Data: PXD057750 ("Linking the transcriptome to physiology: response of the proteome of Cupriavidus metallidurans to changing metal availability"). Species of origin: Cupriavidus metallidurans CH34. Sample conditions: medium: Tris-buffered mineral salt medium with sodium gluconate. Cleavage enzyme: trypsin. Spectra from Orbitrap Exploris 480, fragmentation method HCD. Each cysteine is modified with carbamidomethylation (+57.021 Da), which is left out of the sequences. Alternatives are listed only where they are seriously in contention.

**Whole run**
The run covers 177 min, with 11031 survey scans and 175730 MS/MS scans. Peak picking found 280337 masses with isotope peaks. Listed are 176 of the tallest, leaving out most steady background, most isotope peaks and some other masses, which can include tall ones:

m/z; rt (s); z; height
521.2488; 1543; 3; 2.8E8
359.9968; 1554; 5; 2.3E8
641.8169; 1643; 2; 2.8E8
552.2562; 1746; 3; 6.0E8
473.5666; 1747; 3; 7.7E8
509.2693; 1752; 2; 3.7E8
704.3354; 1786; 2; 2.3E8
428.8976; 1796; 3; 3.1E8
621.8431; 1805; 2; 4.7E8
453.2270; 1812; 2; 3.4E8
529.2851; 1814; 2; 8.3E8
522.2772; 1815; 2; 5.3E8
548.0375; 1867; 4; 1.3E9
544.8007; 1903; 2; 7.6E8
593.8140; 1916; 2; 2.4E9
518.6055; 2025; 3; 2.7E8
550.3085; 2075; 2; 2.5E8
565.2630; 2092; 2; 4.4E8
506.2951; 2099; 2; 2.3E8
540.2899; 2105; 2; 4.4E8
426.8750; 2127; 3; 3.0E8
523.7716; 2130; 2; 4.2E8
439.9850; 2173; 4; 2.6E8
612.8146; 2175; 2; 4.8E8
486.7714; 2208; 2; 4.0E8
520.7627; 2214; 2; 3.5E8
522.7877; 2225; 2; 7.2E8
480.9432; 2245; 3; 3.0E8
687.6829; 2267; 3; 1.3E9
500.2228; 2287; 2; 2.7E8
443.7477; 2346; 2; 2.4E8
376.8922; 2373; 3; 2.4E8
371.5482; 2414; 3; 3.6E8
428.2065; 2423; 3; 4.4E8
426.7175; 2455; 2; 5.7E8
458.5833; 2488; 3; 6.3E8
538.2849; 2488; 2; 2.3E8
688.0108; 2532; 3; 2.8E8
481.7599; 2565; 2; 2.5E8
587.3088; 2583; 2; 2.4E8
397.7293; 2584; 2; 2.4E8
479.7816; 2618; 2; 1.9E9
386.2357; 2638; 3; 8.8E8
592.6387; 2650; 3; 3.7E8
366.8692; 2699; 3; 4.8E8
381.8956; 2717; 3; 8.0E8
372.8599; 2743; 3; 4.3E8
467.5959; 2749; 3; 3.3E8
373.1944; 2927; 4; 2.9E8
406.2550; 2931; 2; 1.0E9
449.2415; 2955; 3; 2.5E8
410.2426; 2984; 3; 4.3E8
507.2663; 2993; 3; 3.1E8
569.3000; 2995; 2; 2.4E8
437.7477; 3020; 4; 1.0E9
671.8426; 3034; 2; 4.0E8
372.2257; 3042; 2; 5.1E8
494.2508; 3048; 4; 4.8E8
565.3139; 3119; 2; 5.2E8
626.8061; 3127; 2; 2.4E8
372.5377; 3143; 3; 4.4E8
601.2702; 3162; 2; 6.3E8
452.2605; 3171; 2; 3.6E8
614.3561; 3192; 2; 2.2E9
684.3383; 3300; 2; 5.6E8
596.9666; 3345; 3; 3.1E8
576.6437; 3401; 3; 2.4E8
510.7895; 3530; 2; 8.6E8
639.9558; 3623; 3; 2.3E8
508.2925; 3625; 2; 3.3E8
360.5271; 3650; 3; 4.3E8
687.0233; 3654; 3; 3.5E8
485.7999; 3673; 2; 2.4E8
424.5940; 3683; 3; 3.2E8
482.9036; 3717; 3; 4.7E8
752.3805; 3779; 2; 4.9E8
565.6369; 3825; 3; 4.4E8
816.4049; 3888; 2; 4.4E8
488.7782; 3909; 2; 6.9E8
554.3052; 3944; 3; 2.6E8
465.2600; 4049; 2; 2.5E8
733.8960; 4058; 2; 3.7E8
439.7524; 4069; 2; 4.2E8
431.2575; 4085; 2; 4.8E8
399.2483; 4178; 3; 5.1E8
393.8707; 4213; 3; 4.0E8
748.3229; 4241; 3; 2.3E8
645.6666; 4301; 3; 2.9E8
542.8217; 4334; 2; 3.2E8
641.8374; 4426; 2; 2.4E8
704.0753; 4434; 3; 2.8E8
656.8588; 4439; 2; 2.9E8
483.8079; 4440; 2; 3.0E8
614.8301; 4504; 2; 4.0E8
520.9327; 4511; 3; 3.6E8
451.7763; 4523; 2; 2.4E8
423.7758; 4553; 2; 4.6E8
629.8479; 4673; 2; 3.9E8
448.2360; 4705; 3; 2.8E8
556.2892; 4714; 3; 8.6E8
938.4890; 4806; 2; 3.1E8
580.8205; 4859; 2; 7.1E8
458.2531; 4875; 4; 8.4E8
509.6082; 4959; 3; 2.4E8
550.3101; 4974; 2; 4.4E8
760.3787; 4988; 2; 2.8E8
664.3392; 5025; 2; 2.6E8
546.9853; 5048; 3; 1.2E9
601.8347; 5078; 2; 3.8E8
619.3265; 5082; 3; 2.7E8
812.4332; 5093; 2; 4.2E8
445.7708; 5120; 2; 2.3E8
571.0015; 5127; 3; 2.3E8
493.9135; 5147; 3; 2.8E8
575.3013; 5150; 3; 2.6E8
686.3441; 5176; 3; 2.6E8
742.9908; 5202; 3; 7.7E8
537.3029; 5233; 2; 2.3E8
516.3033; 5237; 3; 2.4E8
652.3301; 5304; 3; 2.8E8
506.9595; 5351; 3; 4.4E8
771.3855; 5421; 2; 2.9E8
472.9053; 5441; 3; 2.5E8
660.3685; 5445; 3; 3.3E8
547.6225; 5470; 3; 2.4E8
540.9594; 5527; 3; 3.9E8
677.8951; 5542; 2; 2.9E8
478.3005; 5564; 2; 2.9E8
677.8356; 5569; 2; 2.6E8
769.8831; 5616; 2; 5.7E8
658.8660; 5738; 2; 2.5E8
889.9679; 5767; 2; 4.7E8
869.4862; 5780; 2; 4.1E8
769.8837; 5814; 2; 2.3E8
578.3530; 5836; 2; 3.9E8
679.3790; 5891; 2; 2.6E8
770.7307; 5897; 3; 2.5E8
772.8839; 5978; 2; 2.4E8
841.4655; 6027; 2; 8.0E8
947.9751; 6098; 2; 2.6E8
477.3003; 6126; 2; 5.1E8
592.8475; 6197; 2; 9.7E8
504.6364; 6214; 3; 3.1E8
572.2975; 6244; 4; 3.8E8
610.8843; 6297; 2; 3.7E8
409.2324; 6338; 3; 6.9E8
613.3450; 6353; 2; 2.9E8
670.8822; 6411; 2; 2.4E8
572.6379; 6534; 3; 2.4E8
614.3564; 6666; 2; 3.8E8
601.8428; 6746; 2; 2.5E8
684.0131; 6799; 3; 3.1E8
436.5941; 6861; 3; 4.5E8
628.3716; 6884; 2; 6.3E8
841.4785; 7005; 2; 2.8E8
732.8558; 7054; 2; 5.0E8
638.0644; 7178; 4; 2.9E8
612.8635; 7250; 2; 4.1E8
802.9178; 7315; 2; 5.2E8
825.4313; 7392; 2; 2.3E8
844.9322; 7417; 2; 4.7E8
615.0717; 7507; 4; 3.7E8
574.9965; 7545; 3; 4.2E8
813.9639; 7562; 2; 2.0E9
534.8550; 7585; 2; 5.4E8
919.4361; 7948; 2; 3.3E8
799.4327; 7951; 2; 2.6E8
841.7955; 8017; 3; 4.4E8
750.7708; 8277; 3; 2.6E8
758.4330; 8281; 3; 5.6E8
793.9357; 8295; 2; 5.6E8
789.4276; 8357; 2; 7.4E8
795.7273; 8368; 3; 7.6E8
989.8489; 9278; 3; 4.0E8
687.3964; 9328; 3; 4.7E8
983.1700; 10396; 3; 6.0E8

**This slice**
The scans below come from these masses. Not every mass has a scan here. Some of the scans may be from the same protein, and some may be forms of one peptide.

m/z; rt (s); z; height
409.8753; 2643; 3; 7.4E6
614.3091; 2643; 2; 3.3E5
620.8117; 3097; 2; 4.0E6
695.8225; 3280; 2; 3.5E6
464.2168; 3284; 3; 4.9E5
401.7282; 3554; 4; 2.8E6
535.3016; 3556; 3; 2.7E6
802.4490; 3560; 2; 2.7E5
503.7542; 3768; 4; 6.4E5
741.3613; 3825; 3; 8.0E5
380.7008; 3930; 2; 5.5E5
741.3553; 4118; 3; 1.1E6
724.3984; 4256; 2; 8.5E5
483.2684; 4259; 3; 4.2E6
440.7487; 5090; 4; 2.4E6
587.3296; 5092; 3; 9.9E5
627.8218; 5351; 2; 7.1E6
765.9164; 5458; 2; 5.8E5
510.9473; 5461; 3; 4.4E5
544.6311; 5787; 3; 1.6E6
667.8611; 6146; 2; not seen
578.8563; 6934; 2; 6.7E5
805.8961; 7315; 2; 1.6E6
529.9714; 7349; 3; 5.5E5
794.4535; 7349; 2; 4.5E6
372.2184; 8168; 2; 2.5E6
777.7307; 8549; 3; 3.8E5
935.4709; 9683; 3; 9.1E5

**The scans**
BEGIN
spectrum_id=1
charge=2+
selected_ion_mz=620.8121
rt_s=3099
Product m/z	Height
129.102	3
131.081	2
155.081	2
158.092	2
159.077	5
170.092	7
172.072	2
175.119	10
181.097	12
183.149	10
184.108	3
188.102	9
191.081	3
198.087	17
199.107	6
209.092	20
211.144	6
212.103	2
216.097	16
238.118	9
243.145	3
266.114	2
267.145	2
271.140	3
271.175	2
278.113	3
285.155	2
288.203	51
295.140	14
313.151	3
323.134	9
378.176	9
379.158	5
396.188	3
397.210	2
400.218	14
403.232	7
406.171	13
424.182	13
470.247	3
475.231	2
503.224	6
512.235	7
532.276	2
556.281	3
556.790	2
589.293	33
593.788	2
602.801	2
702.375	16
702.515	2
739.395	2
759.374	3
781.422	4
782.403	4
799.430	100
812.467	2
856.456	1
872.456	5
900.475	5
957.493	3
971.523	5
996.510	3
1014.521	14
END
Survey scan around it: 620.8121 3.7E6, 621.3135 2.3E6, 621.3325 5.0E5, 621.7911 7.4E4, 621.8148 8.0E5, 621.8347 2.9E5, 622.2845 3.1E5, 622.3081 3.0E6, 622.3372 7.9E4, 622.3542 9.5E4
Proposed peptide: EPGGTPLGEDLR [near certain]
Interpreted peaks:
175.119: y1
288.203: y2
403.232: y3
532.276: y4
589.293: y5
702.375: y6
799.430: y7
400.218: y7++
900.475: y8
957.493: y9
1014.521: y10
158.092: y1-NH3
271.175: y2-NH3
781.422: y7-H2O
782.403: y7-NH3
470.247: y9-H2O++
996.510: y10-H2O
209.092: b2-H2O
266.114: b3-H2O
323.134: b4-H2O
424.182: b5-H2O
199.107: a2
131.081: int. GT-CO
155.081: int. PG
159.077: int. GT
183.149: int. PL-CO
198.087: int. GGT-H2O
211.144: int. PL
212.103: int. PGG
216.097: int. GGT
313.151: int. PGGT
397.210: int. PLGE
512.235: int. PLGED
Probably co-isolated: GGGVVLNVNDAAR, charge 2, m/z 621.33; its peaks: b3 172.072, b4 271.140, y7 759.374, y8 872.456, y9 971.523

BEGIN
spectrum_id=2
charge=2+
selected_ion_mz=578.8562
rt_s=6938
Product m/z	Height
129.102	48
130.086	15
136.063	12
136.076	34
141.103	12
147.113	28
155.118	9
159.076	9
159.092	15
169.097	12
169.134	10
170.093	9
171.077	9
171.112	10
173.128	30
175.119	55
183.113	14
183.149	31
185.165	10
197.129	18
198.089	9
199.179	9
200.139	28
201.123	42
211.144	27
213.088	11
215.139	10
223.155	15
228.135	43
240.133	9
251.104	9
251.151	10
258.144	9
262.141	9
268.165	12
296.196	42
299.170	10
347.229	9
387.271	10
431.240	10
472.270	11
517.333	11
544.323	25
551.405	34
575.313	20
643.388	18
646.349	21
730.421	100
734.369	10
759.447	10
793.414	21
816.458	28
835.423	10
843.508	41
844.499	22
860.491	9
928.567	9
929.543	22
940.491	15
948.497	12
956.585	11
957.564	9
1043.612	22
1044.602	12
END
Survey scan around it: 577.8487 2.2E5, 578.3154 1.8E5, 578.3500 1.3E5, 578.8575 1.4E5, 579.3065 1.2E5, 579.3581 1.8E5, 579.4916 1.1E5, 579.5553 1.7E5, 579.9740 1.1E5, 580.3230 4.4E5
Proposed peptide: ISLLSVLQQR [near certain]
Interpreted peaks:
175.119: y1
431.240: y3
544.323: y4
643.388: y5
730.421: y6
843.508: y7
956.585: y8
1043.612: y9
201.123: b2
183.113: b2-H2O
296.196: b3-H2O
173.128: a2

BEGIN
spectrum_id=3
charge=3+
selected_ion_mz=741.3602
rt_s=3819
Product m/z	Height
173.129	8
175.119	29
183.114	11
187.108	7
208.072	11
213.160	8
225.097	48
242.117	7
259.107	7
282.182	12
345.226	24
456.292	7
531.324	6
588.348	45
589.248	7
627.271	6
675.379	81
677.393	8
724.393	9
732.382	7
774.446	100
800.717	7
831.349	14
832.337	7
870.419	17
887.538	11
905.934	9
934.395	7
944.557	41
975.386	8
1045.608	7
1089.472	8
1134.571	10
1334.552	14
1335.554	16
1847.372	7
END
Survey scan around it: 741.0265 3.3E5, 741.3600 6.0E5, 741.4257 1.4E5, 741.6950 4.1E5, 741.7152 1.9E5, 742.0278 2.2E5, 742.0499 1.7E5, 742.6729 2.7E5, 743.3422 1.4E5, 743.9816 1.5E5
Proposed peptide: SHPGMSYASGNSTGIVSGATLAR at M+1 [near certain]
Interpreted peaks:
175.119: y1
531.324: y5
588.348: y6
675.379: y7
774.446: y8
887.538: y9
944.557: y10
1045.608: y11
225.097: b2
831.349: b8
975.386: b10
1334.552: b14
187.108: int. VS
213.160: int. IV
259.107: int. SGN
1335.554: b14 isotope

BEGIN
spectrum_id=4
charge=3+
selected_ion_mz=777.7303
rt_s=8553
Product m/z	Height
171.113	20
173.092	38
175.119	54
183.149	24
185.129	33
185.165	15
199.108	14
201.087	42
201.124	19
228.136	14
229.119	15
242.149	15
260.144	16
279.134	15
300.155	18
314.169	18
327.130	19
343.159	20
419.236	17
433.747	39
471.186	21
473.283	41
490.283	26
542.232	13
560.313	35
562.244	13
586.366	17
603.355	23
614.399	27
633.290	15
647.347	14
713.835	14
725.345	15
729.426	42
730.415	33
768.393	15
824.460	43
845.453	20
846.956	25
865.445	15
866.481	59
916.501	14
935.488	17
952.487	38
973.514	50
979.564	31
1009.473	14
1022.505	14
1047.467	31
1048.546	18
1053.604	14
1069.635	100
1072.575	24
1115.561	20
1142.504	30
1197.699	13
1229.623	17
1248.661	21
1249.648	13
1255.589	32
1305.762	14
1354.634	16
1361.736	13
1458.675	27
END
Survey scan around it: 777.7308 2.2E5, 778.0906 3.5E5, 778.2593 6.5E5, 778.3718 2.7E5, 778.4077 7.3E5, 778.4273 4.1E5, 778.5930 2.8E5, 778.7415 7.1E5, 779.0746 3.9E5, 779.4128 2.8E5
Proposed peptide: IADFDALDADLVVGADGIGSQLR [near certain]
Interpreted peaks:
175.119: y1
560.313: y5
730.415: y7
845.453: y8
916.501: y9
973.514: y10
1072.575: y11
185.129: b2
300.155: b3
562.244: b5
633.290: b6
1047.467: b10
228.136: int. VGA
343.159: int. VGAD

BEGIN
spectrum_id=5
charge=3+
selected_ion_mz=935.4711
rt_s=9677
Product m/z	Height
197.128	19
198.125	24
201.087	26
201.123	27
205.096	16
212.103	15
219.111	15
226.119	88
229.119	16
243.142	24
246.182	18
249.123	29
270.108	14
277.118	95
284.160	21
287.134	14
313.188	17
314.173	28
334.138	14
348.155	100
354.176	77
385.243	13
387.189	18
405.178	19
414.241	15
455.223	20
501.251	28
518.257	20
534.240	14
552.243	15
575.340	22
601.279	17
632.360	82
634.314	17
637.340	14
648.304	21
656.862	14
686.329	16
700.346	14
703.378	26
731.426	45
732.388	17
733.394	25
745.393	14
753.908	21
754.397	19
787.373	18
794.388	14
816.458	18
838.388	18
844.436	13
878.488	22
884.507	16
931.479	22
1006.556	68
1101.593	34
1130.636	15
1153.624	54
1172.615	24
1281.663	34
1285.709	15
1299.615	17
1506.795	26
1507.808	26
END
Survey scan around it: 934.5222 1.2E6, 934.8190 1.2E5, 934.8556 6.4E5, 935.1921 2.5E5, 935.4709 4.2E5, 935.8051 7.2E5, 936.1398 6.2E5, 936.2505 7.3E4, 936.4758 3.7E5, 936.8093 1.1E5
Proposed peptide: FEALGFEAFGQTPQQFAGFVGSELVK [very likely]
Interpreted peaks:
246.182: y2
575.340: y5
632.360: y6
731.426: y7
878.488: y8
1006.556: y10
1153.624: y11
1506.795: y14
753.908: y14++
277.118: b2
348.155: b3
518.257: b5
745.393: y14-NH3++
249.123: a2
287.134: int. GQT
314.173: int. EAL
334.138: int. GFE
354.176: int. PQQ
387.189: int. GSEL
405.178: int. GFEA
455.223: int. QTPQ
1507.808: y14 isotope

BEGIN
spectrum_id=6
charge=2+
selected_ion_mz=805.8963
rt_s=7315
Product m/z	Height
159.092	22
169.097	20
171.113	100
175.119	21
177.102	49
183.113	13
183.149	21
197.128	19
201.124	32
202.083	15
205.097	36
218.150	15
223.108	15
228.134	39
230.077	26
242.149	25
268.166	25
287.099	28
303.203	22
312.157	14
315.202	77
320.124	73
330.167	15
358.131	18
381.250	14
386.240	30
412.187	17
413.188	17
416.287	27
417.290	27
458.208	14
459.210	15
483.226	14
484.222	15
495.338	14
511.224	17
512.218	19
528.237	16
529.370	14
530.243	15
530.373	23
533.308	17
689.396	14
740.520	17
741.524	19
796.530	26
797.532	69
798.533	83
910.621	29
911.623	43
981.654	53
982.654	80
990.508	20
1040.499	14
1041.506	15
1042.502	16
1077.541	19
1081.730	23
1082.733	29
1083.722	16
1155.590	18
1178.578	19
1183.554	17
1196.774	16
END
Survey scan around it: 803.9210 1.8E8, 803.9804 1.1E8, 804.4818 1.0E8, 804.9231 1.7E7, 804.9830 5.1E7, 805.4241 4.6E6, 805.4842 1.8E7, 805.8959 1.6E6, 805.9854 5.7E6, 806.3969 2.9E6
Proposed peptide: GFDITSWN[Deamidated]GVFAPAK [near certain]
Interpreted peaks:
218.150: y2
315.202: y3
386.240: y4
533.308: y5
689.396: y7
990.508: y9
1077.541: y10
1178.578: y11
205.097: b2
320.124: b3
201.124: y2-NH3
177.102: a2
312.157: int. DIT-H2O
330.167: int. DIT
159.092: W immonium

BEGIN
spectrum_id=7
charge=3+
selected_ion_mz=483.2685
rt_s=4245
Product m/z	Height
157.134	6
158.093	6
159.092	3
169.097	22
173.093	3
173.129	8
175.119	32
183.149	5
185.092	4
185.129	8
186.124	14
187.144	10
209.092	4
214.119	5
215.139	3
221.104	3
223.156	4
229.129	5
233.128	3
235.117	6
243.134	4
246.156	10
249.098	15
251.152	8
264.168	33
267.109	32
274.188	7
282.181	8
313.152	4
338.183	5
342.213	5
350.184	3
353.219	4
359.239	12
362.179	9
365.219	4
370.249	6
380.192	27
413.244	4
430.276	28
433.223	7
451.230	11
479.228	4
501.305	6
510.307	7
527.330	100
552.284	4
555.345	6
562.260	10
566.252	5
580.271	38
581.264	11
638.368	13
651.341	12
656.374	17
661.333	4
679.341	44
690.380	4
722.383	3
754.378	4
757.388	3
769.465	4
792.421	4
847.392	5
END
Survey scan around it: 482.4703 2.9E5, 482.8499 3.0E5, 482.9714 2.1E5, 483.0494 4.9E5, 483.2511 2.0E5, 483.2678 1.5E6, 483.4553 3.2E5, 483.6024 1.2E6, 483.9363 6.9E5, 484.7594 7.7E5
Proposed peptide: EHIAEVIEPALAR [near certain]
Interpreted peaks:
175.119: y1
246.156: y2
359.239: y3
430.276: y4
527.330: y5
264.168: y5++
656.374: y6
267.109: b2
380.192: b3
451.230: b4
580.271: b5
679.341: b6
792.421: b7
158.093: y1-NH3
229.129: y2-NH3
342.213: y3-NH3
510.307: y5-NH3
249.098: b2-H2O
362.179: b3-H2O
433.223: b4-H2O
562.260: b5-H2O
661.333: b6-H2O
651.341: a6
157.134: int. IA-CO
169.097: int. PA
185.129: int. IA
215.139: int. IE-CO
223.156: int. HI-CO
243.134: int. IE
251.152: int. HI
282.181: int. PAL
353.219: int. PALA

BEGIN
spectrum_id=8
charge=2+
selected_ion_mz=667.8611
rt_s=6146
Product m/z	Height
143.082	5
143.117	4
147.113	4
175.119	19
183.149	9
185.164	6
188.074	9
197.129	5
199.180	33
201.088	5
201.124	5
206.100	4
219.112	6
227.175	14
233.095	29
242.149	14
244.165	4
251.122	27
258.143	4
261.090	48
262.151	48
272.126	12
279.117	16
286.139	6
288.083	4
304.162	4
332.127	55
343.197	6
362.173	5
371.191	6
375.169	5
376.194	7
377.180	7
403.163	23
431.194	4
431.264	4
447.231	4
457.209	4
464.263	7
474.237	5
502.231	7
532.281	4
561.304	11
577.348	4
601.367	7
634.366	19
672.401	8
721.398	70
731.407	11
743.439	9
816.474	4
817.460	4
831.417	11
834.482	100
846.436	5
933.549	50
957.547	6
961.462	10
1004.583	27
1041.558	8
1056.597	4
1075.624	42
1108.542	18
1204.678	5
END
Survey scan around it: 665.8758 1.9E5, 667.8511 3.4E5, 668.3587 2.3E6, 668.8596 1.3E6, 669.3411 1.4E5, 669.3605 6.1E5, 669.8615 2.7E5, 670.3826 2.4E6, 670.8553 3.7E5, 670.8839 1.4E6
Proposed peptide: MFVDVAAGIANVK [likely]
Interpreted peaks:
147.113: y1
431.264: y4
601.367: y6
672.401: y7
743.439: y8
957.547: y10
1056.597: y11
279.117: b2
343.197: y3-NH3
251.122: a2

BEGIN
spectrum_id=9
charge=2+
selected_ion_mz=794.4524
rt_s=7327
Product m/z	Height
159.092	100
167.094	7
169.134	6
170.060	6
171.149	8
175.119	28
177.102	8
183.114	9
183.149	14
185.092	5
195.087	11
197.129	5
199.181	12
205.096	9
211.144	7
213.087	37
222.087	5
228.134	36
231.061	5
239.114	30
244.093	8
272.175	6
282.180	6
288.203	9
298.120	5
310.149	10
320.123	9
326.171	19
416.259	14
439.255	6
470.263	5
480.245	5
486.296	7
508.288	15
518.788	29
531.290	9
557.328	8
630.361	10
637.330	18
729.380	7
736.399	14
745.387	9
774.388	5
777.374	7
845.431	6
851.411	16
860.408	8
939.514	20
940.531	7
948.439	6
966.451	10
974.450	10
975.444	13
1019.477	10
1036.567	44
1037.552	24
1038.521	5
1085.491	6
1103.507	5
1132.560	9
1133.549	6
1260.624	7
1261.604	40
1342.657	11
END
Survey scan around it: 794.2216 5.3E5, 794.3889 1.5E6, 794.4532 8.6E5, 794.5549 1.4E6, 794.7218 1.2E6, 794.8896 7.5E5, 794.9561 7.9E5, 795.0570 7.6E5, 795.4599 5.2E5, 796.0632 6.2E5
Proposed peptide: LLPDLPPIGDAPELK [very likely]
Interpreted peaks:
486.296: y4
557.328: y5
729.380: y7
939.514: y9
470.263: y9++
1036.567: y10
518.788: y10++
439.255: b4
199.181: a2

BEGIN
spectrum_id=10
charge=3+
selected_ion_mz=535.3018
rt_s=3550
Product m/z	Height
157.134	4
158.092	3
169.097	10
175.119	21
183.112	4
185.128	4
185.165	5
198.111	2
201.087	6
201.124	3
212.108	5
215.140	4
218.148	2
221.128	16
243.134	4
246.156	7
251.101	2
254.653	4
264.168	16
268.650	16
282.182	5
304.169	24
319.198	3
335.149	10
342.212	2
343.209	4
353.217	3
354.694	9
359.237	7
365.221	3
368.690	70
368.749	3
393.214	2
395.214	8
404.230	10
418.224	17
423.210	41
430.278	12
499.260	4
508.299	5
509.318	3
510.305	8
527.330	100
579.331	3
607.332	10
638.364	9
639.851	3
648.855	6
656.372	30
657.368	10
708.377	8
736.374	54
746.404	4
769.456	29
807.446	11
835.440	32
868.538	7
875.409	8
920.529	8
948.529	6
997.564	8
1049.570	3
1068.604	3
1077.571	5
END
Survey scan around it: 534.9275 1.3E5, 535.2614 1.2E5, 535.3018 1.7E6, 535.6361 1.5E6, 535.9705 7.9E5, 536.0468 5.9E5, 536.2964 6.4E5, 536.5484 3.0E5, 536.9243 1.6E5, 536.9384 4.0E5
Compared with scan 7, this peptide measures about 156.10 Da heavier. Recurring here: that scan's y1, y2, y3, y4, y5, y5++ and y6. Shifted by that mass: scan 7's b2 to 423.210 (b3 here), b4 to 607.332 (b5 here), b5 to 736.374 (b6 here), b6 to 835.440 (b7 here), b7 to 948.529 (b8 here).
Proposed peptide: REHIAEVIEPALAR [near certain]
Interpreted peaks:
175.119: y1
246.156: y2
359.237: y3
430.278: y4
527.330: y5
264.168: y5++
656.372: y6
769.456: y7
997.564: y9
1068.604: y10
423.210: b3
212.108: b3++
268.650: b4++
607.332: b5
304.169: b5++
736.374: b6
368.690: b6++
835.440: b7
418.224: b7++
948.529: b8
1077.571: b9
158.092: y1-NH3
342.212: y3-NH3
510.305: y5-NH3
638.364: y6-H2O
395.214: a3
579.331: a5
708.377: a6
807.446: a7
920.529: a8
1049.570: a9
157.134: int. IA-CO
169.097: int. PA
185.128: int. IA
201.087: int. AE
215.140: int. IE-CO
243.134: int. IE
282.182: int. PAL
353.217: int. PALA

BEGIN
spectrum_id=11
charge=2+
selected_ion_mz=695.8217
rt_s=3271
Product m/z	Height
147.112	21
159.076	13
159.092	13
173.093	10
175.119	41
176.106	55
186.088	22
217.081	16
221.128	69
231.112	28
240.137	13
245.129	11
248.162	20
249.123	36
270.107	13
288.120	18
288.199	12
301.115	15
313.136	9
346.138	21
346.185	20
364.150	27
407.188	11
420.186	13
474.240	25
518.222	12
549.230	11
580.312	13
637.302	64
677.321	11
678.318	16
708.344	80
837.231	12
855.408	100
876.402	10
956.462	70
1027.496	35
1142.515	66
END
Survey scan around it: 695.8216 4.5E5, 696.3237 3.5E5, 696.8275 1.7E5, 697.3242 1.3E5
Proposed peptide: FTDATFAYQGGGR [near certain]
Interpreted peaks:
175.119: y1
346.185: y4
474.240: y5
637.302: y6
708.344: y7
855.408: y8
956.462: y9
1027.496: y10
1142.515: y11
249.123: b2
364.150: b3
231.112: b2-H2O
346.138: b3-H2O
518.222: b5-H2O
221.128: a2
173.093: int. AT
186.088: int. QG
217.081: int. TD
270.107: int. TDA-H2O
288.120: int. TDA
420.186: int. AYQG

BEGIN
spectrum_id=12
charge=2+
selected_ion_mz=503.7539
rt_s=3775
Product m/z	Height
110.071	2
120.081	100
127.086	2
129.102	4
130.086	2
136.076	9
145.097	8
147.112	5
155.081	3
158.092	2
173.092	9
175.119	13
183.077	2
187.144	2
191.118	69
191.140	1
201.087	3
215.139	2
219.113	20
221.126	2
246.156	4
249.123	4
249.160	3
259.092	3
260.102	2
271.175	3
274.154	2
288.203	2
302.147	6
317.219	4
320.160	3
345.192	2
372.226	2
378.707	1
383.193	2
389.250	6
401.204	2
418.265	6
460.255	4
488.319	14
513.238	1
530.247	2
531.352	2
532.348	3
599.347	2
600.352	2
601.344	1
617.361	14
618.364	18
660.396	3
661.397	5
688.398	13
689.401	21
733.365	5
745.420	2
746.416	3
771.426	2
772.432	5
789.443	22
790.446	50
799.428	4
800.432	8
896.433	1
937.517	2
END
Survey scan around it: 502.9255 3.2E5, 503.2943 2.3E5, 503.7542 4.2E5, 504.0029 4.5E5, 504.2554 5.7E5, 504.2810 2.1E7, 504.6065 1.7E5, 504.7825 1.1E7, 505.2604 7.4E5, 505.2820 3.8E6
Proposed peptide: M[Oxidation]NGAESLLR [very likely]
Interpreted peaks:
175.119: y1
288.203: y2
488.319: y4
617.361: y5
688.398: y6
745.420: y7
158.092: y1-NH3
271.175: y2-NH3
599.347: y5-H2O
Probably co-isolated: AFEEITGIK, charge 2, m/z 504.27; its peaks: y1 147.112, b2 219.113, y3 317.219, y4 418.265, y5 531.352, y6 660.396

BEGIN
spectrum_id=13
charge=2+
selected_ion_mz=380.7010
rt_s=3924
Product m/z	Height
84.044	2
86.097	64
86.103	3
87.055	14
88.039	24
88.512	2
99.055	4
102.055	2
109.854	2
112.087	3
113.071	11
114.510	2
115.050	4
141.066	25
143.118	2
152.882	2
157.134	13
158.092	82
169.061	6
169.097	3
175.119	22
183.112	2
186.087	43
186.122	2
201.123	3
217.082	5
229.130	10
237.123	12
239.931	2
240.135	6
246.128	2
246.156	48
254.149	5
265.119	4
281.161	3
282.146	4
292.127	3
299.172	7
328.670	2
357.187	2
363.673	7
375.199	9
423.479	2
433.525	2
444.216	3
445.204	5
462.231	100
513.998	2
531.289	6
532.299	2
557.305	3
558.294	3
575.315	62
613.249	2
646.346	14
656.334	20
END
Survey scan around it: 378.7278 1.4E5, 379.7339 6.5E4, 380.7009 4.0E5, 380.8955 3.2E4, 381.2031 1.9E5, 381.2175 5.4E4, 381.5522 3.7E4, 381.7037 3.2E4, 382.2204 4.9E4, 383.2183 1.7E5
Proposed peptide: no peptide assigned

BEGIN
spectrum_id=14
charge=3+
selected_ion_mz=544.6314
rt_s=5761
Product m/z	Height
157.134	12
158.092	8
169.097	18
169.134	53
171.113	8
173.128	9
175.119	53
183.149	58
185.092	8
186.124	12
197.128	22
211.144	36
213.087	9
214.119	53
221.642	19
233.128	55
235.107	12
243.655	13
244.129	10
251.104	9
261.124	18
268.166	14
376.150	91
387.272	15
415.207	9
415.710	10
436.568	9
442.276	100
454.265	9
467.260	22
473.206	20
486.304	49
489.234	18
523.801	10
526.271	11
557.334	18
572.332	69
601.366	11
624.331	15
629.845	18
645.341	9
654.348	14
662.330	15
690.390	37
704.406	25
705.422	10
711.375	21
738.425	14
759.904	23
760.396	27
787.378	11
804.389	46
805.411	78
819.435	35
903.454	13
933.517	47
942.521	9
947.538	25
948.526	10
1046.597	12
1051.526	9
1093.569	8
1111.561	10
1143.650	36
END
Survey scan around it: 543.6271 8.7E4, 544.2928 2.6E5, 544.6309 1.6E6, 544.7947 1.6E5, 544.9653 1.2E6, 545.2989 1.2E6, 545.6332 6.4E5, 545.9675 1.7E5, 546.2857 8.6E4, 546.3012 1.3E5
Proposed peptide: LPYDPIKDFTPVAR [likely] or LPYDPVKDFAPITR [long shot]
Interpreted peaks, taking the likeliest candidate:
175.119: y1
442.276: y4
221.642: y4++
690.390: y6
805.411: y7
933.517: y8
467.260: y8++
1046.597: y9
523.801: y9++
1143.650: y10
572.332: y10++
629.845: y11++
711.375: y12++
759.904: y13++
211.144: b2
489.234: b4
158.092: y1-NH3
183.149: a2
169.134: int. PV-CO
171.113: int. VA
185.092: int. DP-CO
197.128: int. PV
213.087: int. DP
233.128: int. PY-CO
244.129: int. KD
261.124: int. PY
268.166: int. PVA
376.150: int. PYD
454.265: int. DPIK
473.206: int. PYDP

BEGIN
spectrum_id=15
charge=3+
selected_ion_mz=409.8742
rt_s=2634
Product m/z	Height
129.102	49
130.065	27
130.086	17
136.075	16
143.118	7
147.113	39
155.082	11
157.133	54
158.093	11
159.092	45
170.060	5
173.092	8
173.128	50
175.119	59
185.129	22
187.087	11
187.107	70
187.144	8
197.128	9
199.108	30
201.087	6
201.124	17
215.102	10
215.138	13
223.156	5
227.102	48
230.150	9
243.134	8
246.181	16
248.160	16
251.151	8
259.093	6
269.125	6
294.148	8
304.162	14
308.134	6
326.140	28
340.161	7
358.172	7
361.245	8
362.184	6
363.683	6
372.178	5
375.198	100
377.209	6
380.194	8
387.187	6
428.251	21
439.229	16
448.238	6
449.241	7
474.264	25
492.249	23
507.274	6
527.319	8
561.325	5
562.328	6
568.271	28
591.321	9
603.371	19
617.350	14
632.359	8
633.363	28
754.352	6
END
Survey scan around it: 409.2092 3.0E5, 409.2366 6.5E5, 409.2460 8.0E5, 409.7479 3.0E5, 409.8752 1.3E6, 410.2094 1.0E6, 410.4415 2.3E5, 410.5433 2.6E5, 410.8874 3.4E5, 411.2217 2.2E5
Proposed peptide: STHIEWVAER [near certain]
Interpreted peaks:
175.119: y1
304.162: y2
375.198: y3
474.264: y4
439.229: b4
568.271: b5
754.352: b6
158.093: y1-NH3
358.172: y3-NH3
308.134: b3-H2O
362.184: int. HIE-H2O
380.194: int. HIE
159.092: W immonium

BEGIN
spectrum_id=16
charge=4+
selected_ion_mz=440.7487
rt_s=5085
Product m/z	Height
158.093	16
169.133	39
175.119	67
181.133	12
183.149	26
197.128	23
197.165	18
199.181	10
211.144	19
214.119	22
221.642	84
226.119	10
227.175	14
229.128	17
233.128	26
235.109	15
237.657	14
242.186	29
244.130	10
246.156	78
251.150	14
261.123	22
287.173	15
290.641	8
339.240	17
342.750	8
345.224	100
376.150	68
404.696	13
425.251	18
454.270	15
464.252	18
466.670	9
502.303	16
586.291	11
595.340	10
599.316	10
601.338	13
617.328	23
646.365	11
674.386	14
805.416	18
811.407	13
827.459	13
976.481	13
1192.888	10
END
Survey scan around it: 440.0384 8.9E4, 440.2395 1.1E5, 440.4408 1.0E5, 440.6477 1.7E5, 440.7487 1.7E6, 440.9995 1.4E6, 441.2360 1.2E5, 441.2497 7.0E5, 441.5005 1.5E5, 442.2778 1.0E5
Proposed peptide: KLPYDPIKDFTPVAR [near certain]
Interpreted peaks:
175.119: y1
246.156: y2
345.224: y3
221.642: y4++
805.416: y7
242.186: b2
339.240: b3
502.303: b4
617.328: b5
827.459: b7
158.093: y1-NH3
229.128: y2-NH3
425.251: y4-NH3
599.316: b5-H2O
169.133: int. PV-CO
183.149: int. LP-CO
197.128: int. PV
211.144: int. LP
233.128: int. PY-CO
244.130: int. KD
261.123: int. PY
376.150: int. PYD

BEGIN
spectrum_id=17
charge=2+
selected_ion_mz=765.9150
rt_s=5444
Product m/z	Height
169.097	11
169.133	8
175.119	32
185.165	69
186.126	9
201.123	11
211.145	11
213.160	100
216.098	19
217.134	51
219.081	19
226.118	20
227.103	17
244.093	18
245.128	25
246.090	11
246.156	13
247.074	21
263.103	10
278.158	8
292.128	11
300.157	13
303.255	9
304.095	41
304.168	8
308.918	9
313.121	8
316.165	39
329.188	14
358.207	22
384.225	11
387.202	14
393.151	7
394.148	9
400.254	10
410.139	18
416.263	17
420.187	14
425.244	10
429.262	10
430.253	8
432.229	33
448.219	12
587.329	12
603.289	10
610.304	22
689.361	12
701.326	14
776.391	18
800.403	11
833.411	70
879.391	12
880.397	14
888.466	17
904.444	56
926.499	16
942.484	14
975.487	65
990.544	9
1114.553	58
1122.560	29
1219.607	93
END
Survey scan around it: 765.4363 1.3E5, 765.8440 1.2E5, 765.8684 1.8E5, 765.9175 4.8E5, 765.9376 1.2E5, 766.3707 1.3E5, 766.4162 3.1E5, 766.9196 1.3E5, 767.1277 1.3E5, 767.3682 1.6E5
Proposed peptide: LVVPFAAGSGTDAVAR [near certain]
Interpreted peaks:
175.119: y1
246.156: y2
416.263: y4
689.361: y7
776.391: y8
833.411: y9
904.444: y10
975.487: y11
1122.560: y12
1219.607: y13
610.304: y13++
213.160: b2
185.165: a2
216.098: int. AGS
217.134: int. PF-CO
245.128: int. PF
316.165: int. PFA
387.202: int. PFAA

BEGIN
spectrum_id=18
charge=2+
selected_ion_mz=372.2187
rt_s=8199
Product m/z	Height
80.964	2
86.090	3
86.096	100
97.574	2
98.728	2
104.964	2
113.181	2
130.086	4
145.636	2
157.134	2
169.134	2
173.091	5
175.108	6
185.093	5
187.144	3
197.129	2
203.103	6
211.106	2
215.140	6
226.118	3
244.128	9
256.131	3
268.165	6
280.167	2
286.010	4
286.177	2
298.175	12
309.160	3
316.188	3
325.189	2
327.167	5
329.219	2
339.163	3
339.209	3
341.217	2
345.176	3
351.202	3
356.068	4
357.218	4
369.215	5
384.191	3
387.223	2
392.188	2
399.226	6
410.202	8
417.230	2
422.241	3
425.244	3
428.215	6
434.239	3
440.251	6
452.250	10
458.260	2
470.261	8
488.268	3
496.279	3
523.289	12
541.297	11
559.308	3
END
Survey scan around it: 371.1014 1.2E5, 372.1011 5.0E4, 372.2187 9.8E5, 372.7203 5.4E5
Proposed peptide: unknown

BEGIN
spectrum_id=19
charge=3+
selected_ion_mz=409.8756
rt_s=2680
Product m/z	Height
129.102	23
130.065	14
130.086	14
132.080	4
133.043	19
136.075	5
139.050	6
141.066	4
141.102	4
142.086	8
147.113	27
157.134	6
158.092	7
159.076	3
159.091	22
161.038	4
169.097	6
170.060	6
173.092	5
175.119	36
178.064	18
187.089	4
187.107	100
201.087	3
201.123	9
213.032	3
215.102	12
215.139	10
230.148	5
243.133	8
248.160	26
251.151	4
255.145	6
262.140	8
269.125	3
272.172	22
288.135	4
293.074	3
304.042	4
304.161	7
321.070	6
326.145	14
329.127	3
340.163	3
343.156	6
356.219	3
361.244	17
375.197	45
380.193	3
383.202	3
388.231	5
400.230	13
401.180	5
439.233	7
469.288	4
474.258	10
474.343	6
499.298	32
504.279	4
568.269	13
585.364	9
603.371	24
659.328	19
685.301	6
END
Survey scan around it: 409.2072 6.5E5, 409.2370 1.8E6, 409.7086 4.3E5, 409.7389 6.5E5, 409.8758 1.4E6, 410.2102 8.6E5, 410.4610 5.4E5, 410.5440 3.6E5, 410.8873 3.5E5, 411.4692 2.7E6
The same precursor as scan 15. The peaks in common include scan 15's b4, b5, y1, y2 and y3.
Proposed peptide: STHIEWVAER [near certain]
Interpreted peaks:
175.119: y1
304.161: y2
375.197: y3
326.145: b3
439.233: b4
568.269: b5
158.092: y1-NH3
380.193: int. HIE
159.091: W immonium

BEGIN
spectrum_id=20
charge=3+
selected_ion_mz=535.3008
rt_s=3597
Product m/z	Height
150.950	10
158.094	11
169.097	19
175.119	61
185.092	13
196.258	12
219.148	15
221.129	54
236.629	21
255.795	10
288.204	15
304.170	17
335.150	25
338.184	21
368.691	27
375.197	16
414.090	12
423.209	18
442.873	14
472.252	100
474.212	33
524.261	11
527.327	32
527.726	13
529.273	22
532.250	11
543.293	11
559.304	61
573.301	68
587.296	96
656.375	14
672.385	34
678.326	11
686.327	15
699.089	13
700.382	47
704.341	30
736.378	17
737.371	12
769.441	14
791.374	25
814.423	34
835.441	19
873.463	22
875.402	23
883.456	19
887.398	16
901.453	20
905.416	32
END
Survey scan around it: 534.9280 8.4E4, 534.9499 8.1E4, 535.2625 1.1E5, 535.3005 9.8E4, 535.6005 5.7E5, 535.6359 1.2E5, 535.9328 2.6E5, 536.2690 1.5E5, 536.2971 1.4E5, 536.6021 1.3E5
The same precursor as scan 10. Shared peaks include scan 10's b3, b5++, b6, b6++, b7, y1, y5 and y6.
Proposed peptide: REHIAEVIEPALAR [near certain]
Interpreted peaks:
175.119: y1
527.327: y5
656.375: y6
423.209: b3
304.170: b5++
736.378: b6
368.691: b6++
835.441: b7
158.094: y1-NH3
Probably co-isolated: RMEGIINSMTPAER, charge 3, m/z 535.60; its peaks: y3 375.197, y4 472.252, b4 474.212, y5 573.301, b5 587.296, b6 700.382, y6 704.341, y7 791.374, b7 814.423, b8 901.453, y8 905.416

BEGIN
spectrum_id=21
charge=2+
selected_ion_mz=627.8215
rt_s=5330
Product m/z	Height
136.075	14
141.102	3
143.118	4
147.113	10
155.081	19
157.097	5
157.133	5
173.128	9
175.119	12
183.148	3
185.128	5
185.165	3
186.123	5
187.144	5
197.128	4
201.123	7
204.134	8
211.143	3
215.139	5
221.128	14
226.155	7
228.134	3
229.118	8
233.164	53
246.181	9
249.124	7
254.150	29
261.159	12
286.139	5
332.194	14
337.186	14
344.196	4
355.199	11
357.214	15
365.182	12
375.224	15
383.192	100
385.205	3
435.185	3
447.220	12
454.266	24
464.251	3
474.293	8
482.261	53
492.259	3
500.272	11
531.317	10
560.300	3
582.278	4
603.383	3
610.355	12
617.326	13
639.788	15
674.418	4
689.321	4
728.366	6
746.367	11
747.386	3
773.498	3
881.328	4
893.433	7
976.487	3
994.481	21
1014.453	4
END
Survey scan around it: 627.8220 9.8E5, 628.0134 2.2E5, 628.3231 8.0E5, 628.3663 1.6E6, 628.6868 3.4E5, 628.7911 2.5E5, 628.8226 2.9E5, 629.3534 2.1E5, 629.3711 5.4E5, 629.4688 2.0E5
Proposed peptide: FITFEGIDGAGK [near certain]
Interpreted peaks:
147.113: y1
204.134: y2
332.194: y4
447.220: y5
560.300: y6
617.326: y7
746.367: y8
893.433: y9
994.481: y10
261.159: b2
186.123: y2-H2O
344.196: b3-H2O
233.164: a2
286.139: int. GID
435.185: int. TFEG

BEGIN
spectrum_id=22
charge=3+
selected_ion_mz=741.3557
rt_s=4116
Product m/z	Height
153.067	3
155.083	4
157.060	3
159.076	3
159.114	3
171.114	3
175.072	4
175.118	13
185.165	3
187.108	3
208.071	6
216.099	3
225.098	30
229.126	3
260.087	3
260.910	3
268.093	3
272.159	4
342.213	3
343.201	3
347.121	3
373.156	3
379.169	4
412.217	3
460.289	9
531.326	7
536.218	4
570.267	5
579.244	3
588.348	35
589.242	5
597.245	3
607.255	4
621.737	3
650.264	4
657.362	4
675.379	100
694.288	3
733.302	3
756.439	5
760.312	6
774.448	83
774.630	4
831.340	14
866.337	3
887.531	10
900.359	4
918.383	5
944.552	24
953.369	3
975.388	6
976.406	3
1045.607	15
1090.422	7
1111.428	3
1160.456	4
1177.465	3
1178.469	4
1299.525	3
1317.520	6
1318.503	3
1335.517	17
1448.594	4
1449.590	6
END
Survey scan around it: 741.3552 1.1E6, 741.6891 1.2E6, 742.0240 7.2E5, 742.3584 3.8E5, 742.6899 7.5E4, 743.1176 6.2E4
Proposed peptide: SHPGMSYASGN[Deamidated]STGIVSGATLAR [near certain]
Interpreted peaks:
175.118: y1
460.289: y4
531.326: y5
588.348: y6
675.379: y7
774.448: y8
887.531: y9
944.552: y10
1045.607: y11
225.098: b2
379.169: b4
597.245: b6
760.312: b7
831.340: b8
918.383: b9
975.388: b10
1090.422: b11
1177.465: b12
589.242: b12++
1335.517: b14
1448.594: b15
229.126: y2-NH3
342.213: y3-NH3
657.362: y7-H2O
756.439: y8-H2O
579.244: b6-H2O
900.359: b9-H2O
1317.520: b14-H2O
1318.503: b14-NH3
155.083: int. PG
159.076: int. AS
159.114: int. VS-CO
171.114: int. GI
187.108: int. VS
216.099: int. ASG
260.087: int. SGN[Deamidated]
272.159: int. TGI
347.121: int. SGN[Deamidated]S
373.156: int. PGMS
536.218: int. PGMSY
607.255: int. PGMSYA
1178.469: b12 isotope
1449.590: b15 isotope

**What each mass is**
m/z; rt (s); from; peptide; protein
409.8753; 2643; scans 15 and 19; STHIEWVAER; tmk
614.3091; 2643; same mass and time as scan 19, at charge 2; STHIEWVAER; tmk
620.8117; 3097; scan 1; EPGGTPLGEDLR; tmk
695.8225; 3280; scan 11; FTDATFAYQGGGR; tmk
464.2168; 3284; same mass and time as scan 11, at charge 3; FTDATFAYQGGGR; tmk
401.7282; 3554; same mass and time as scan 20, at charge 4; REHIAEVIEPALAR; tmk
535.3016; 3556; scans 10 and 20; REHIAEVIEPALAR; tmk
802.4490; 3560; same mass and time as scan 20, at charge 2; REHIAEVIEPALAR; tmk
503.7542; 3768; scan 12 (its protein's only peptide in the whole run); M[Oxidation]NGAESLLR; Thiamine pyrophosphate-requiring enzyme (Multidomain protein) (Q1LM52) (rests on one peptide)
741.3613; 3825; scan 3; SHPGMSYASGNSTGIVSGATLAR at M+1; bug
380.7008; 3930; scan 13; unknown; -
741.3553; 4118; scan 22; SHPGMSYASGN[Deamidated]STGIVSGATLAR; bug
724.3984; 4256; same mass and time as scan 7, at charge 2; EHIAEVIEPALAR; tmk
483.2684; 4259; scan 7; EHIAEVIEPALAR; tmk
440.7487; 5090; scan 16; KLPYDPIKDFTPVAR; bug
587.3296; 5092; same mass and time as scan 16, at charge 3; KLPYDPIKDFTPVAR; bug
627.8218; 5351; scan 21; FITFEGIDGAGK; tmk
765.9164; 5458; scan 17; LVVPFAAGSGTDAVAR; bug
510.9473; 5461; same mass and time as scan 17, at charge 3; LVVPFAAGSGTDAVAR; bug
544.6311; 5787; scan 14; LPYDPIKDFTPVAR (uncertain); bug, if the peptide is right
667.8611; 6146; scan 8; MFVDVAAGIANVK (uncertain); bug, if the peptide is right
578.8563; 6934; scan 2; ISLLSVLQQR; Monooxygenase, FAD/NAD(P)-binding domain protein (Q1LGS7)
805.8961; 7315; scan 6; GFDITSWN[Deamidated]GVFAPAK; bug
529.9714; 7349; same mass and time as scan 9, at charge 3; LLPDLPPIGDAPELK; bug
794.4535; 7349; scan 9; LLPDLPPIGDAPELK; bug
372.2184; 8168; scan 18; unknown; -
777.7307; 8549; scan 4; IADFDALDADLVVGADGIGSQLR; Monooxygenase, FAD/NAD(P)-binding domain protein (Q1LGS7)
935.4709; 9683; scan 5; FEALGFEAFGQTPQQFAGFVGSELVK; bug

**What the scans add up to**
- Scans 1, 7, 10, 11, 15, 19, 20 and 21: 6 peptides of Thymidylate kinase (tmk, Q1LMB9). These scans cover residues 5-26, 38-49, 71-84 and 93-105 of its 200 residues.
- Scans 2 and 4: 2 peptides of Monooxygenase, FAD/NAD(P)-binding domain protein (Rmet_3779, Q1LGS7). These scans cover residues 99-108 and 122-144 of its 386 residues.
- Scans 3, 5, 6, 9, 16, 17 and 22: 6 peptides of Extra-cytoplasmic solute receptor (Bug) (bug, Q1LEV4). These scans cover residues 39-54, 112-126, 154-176, 234-263 and 289-314 of its 327 residues. Scans 8 and 14 may belong here too.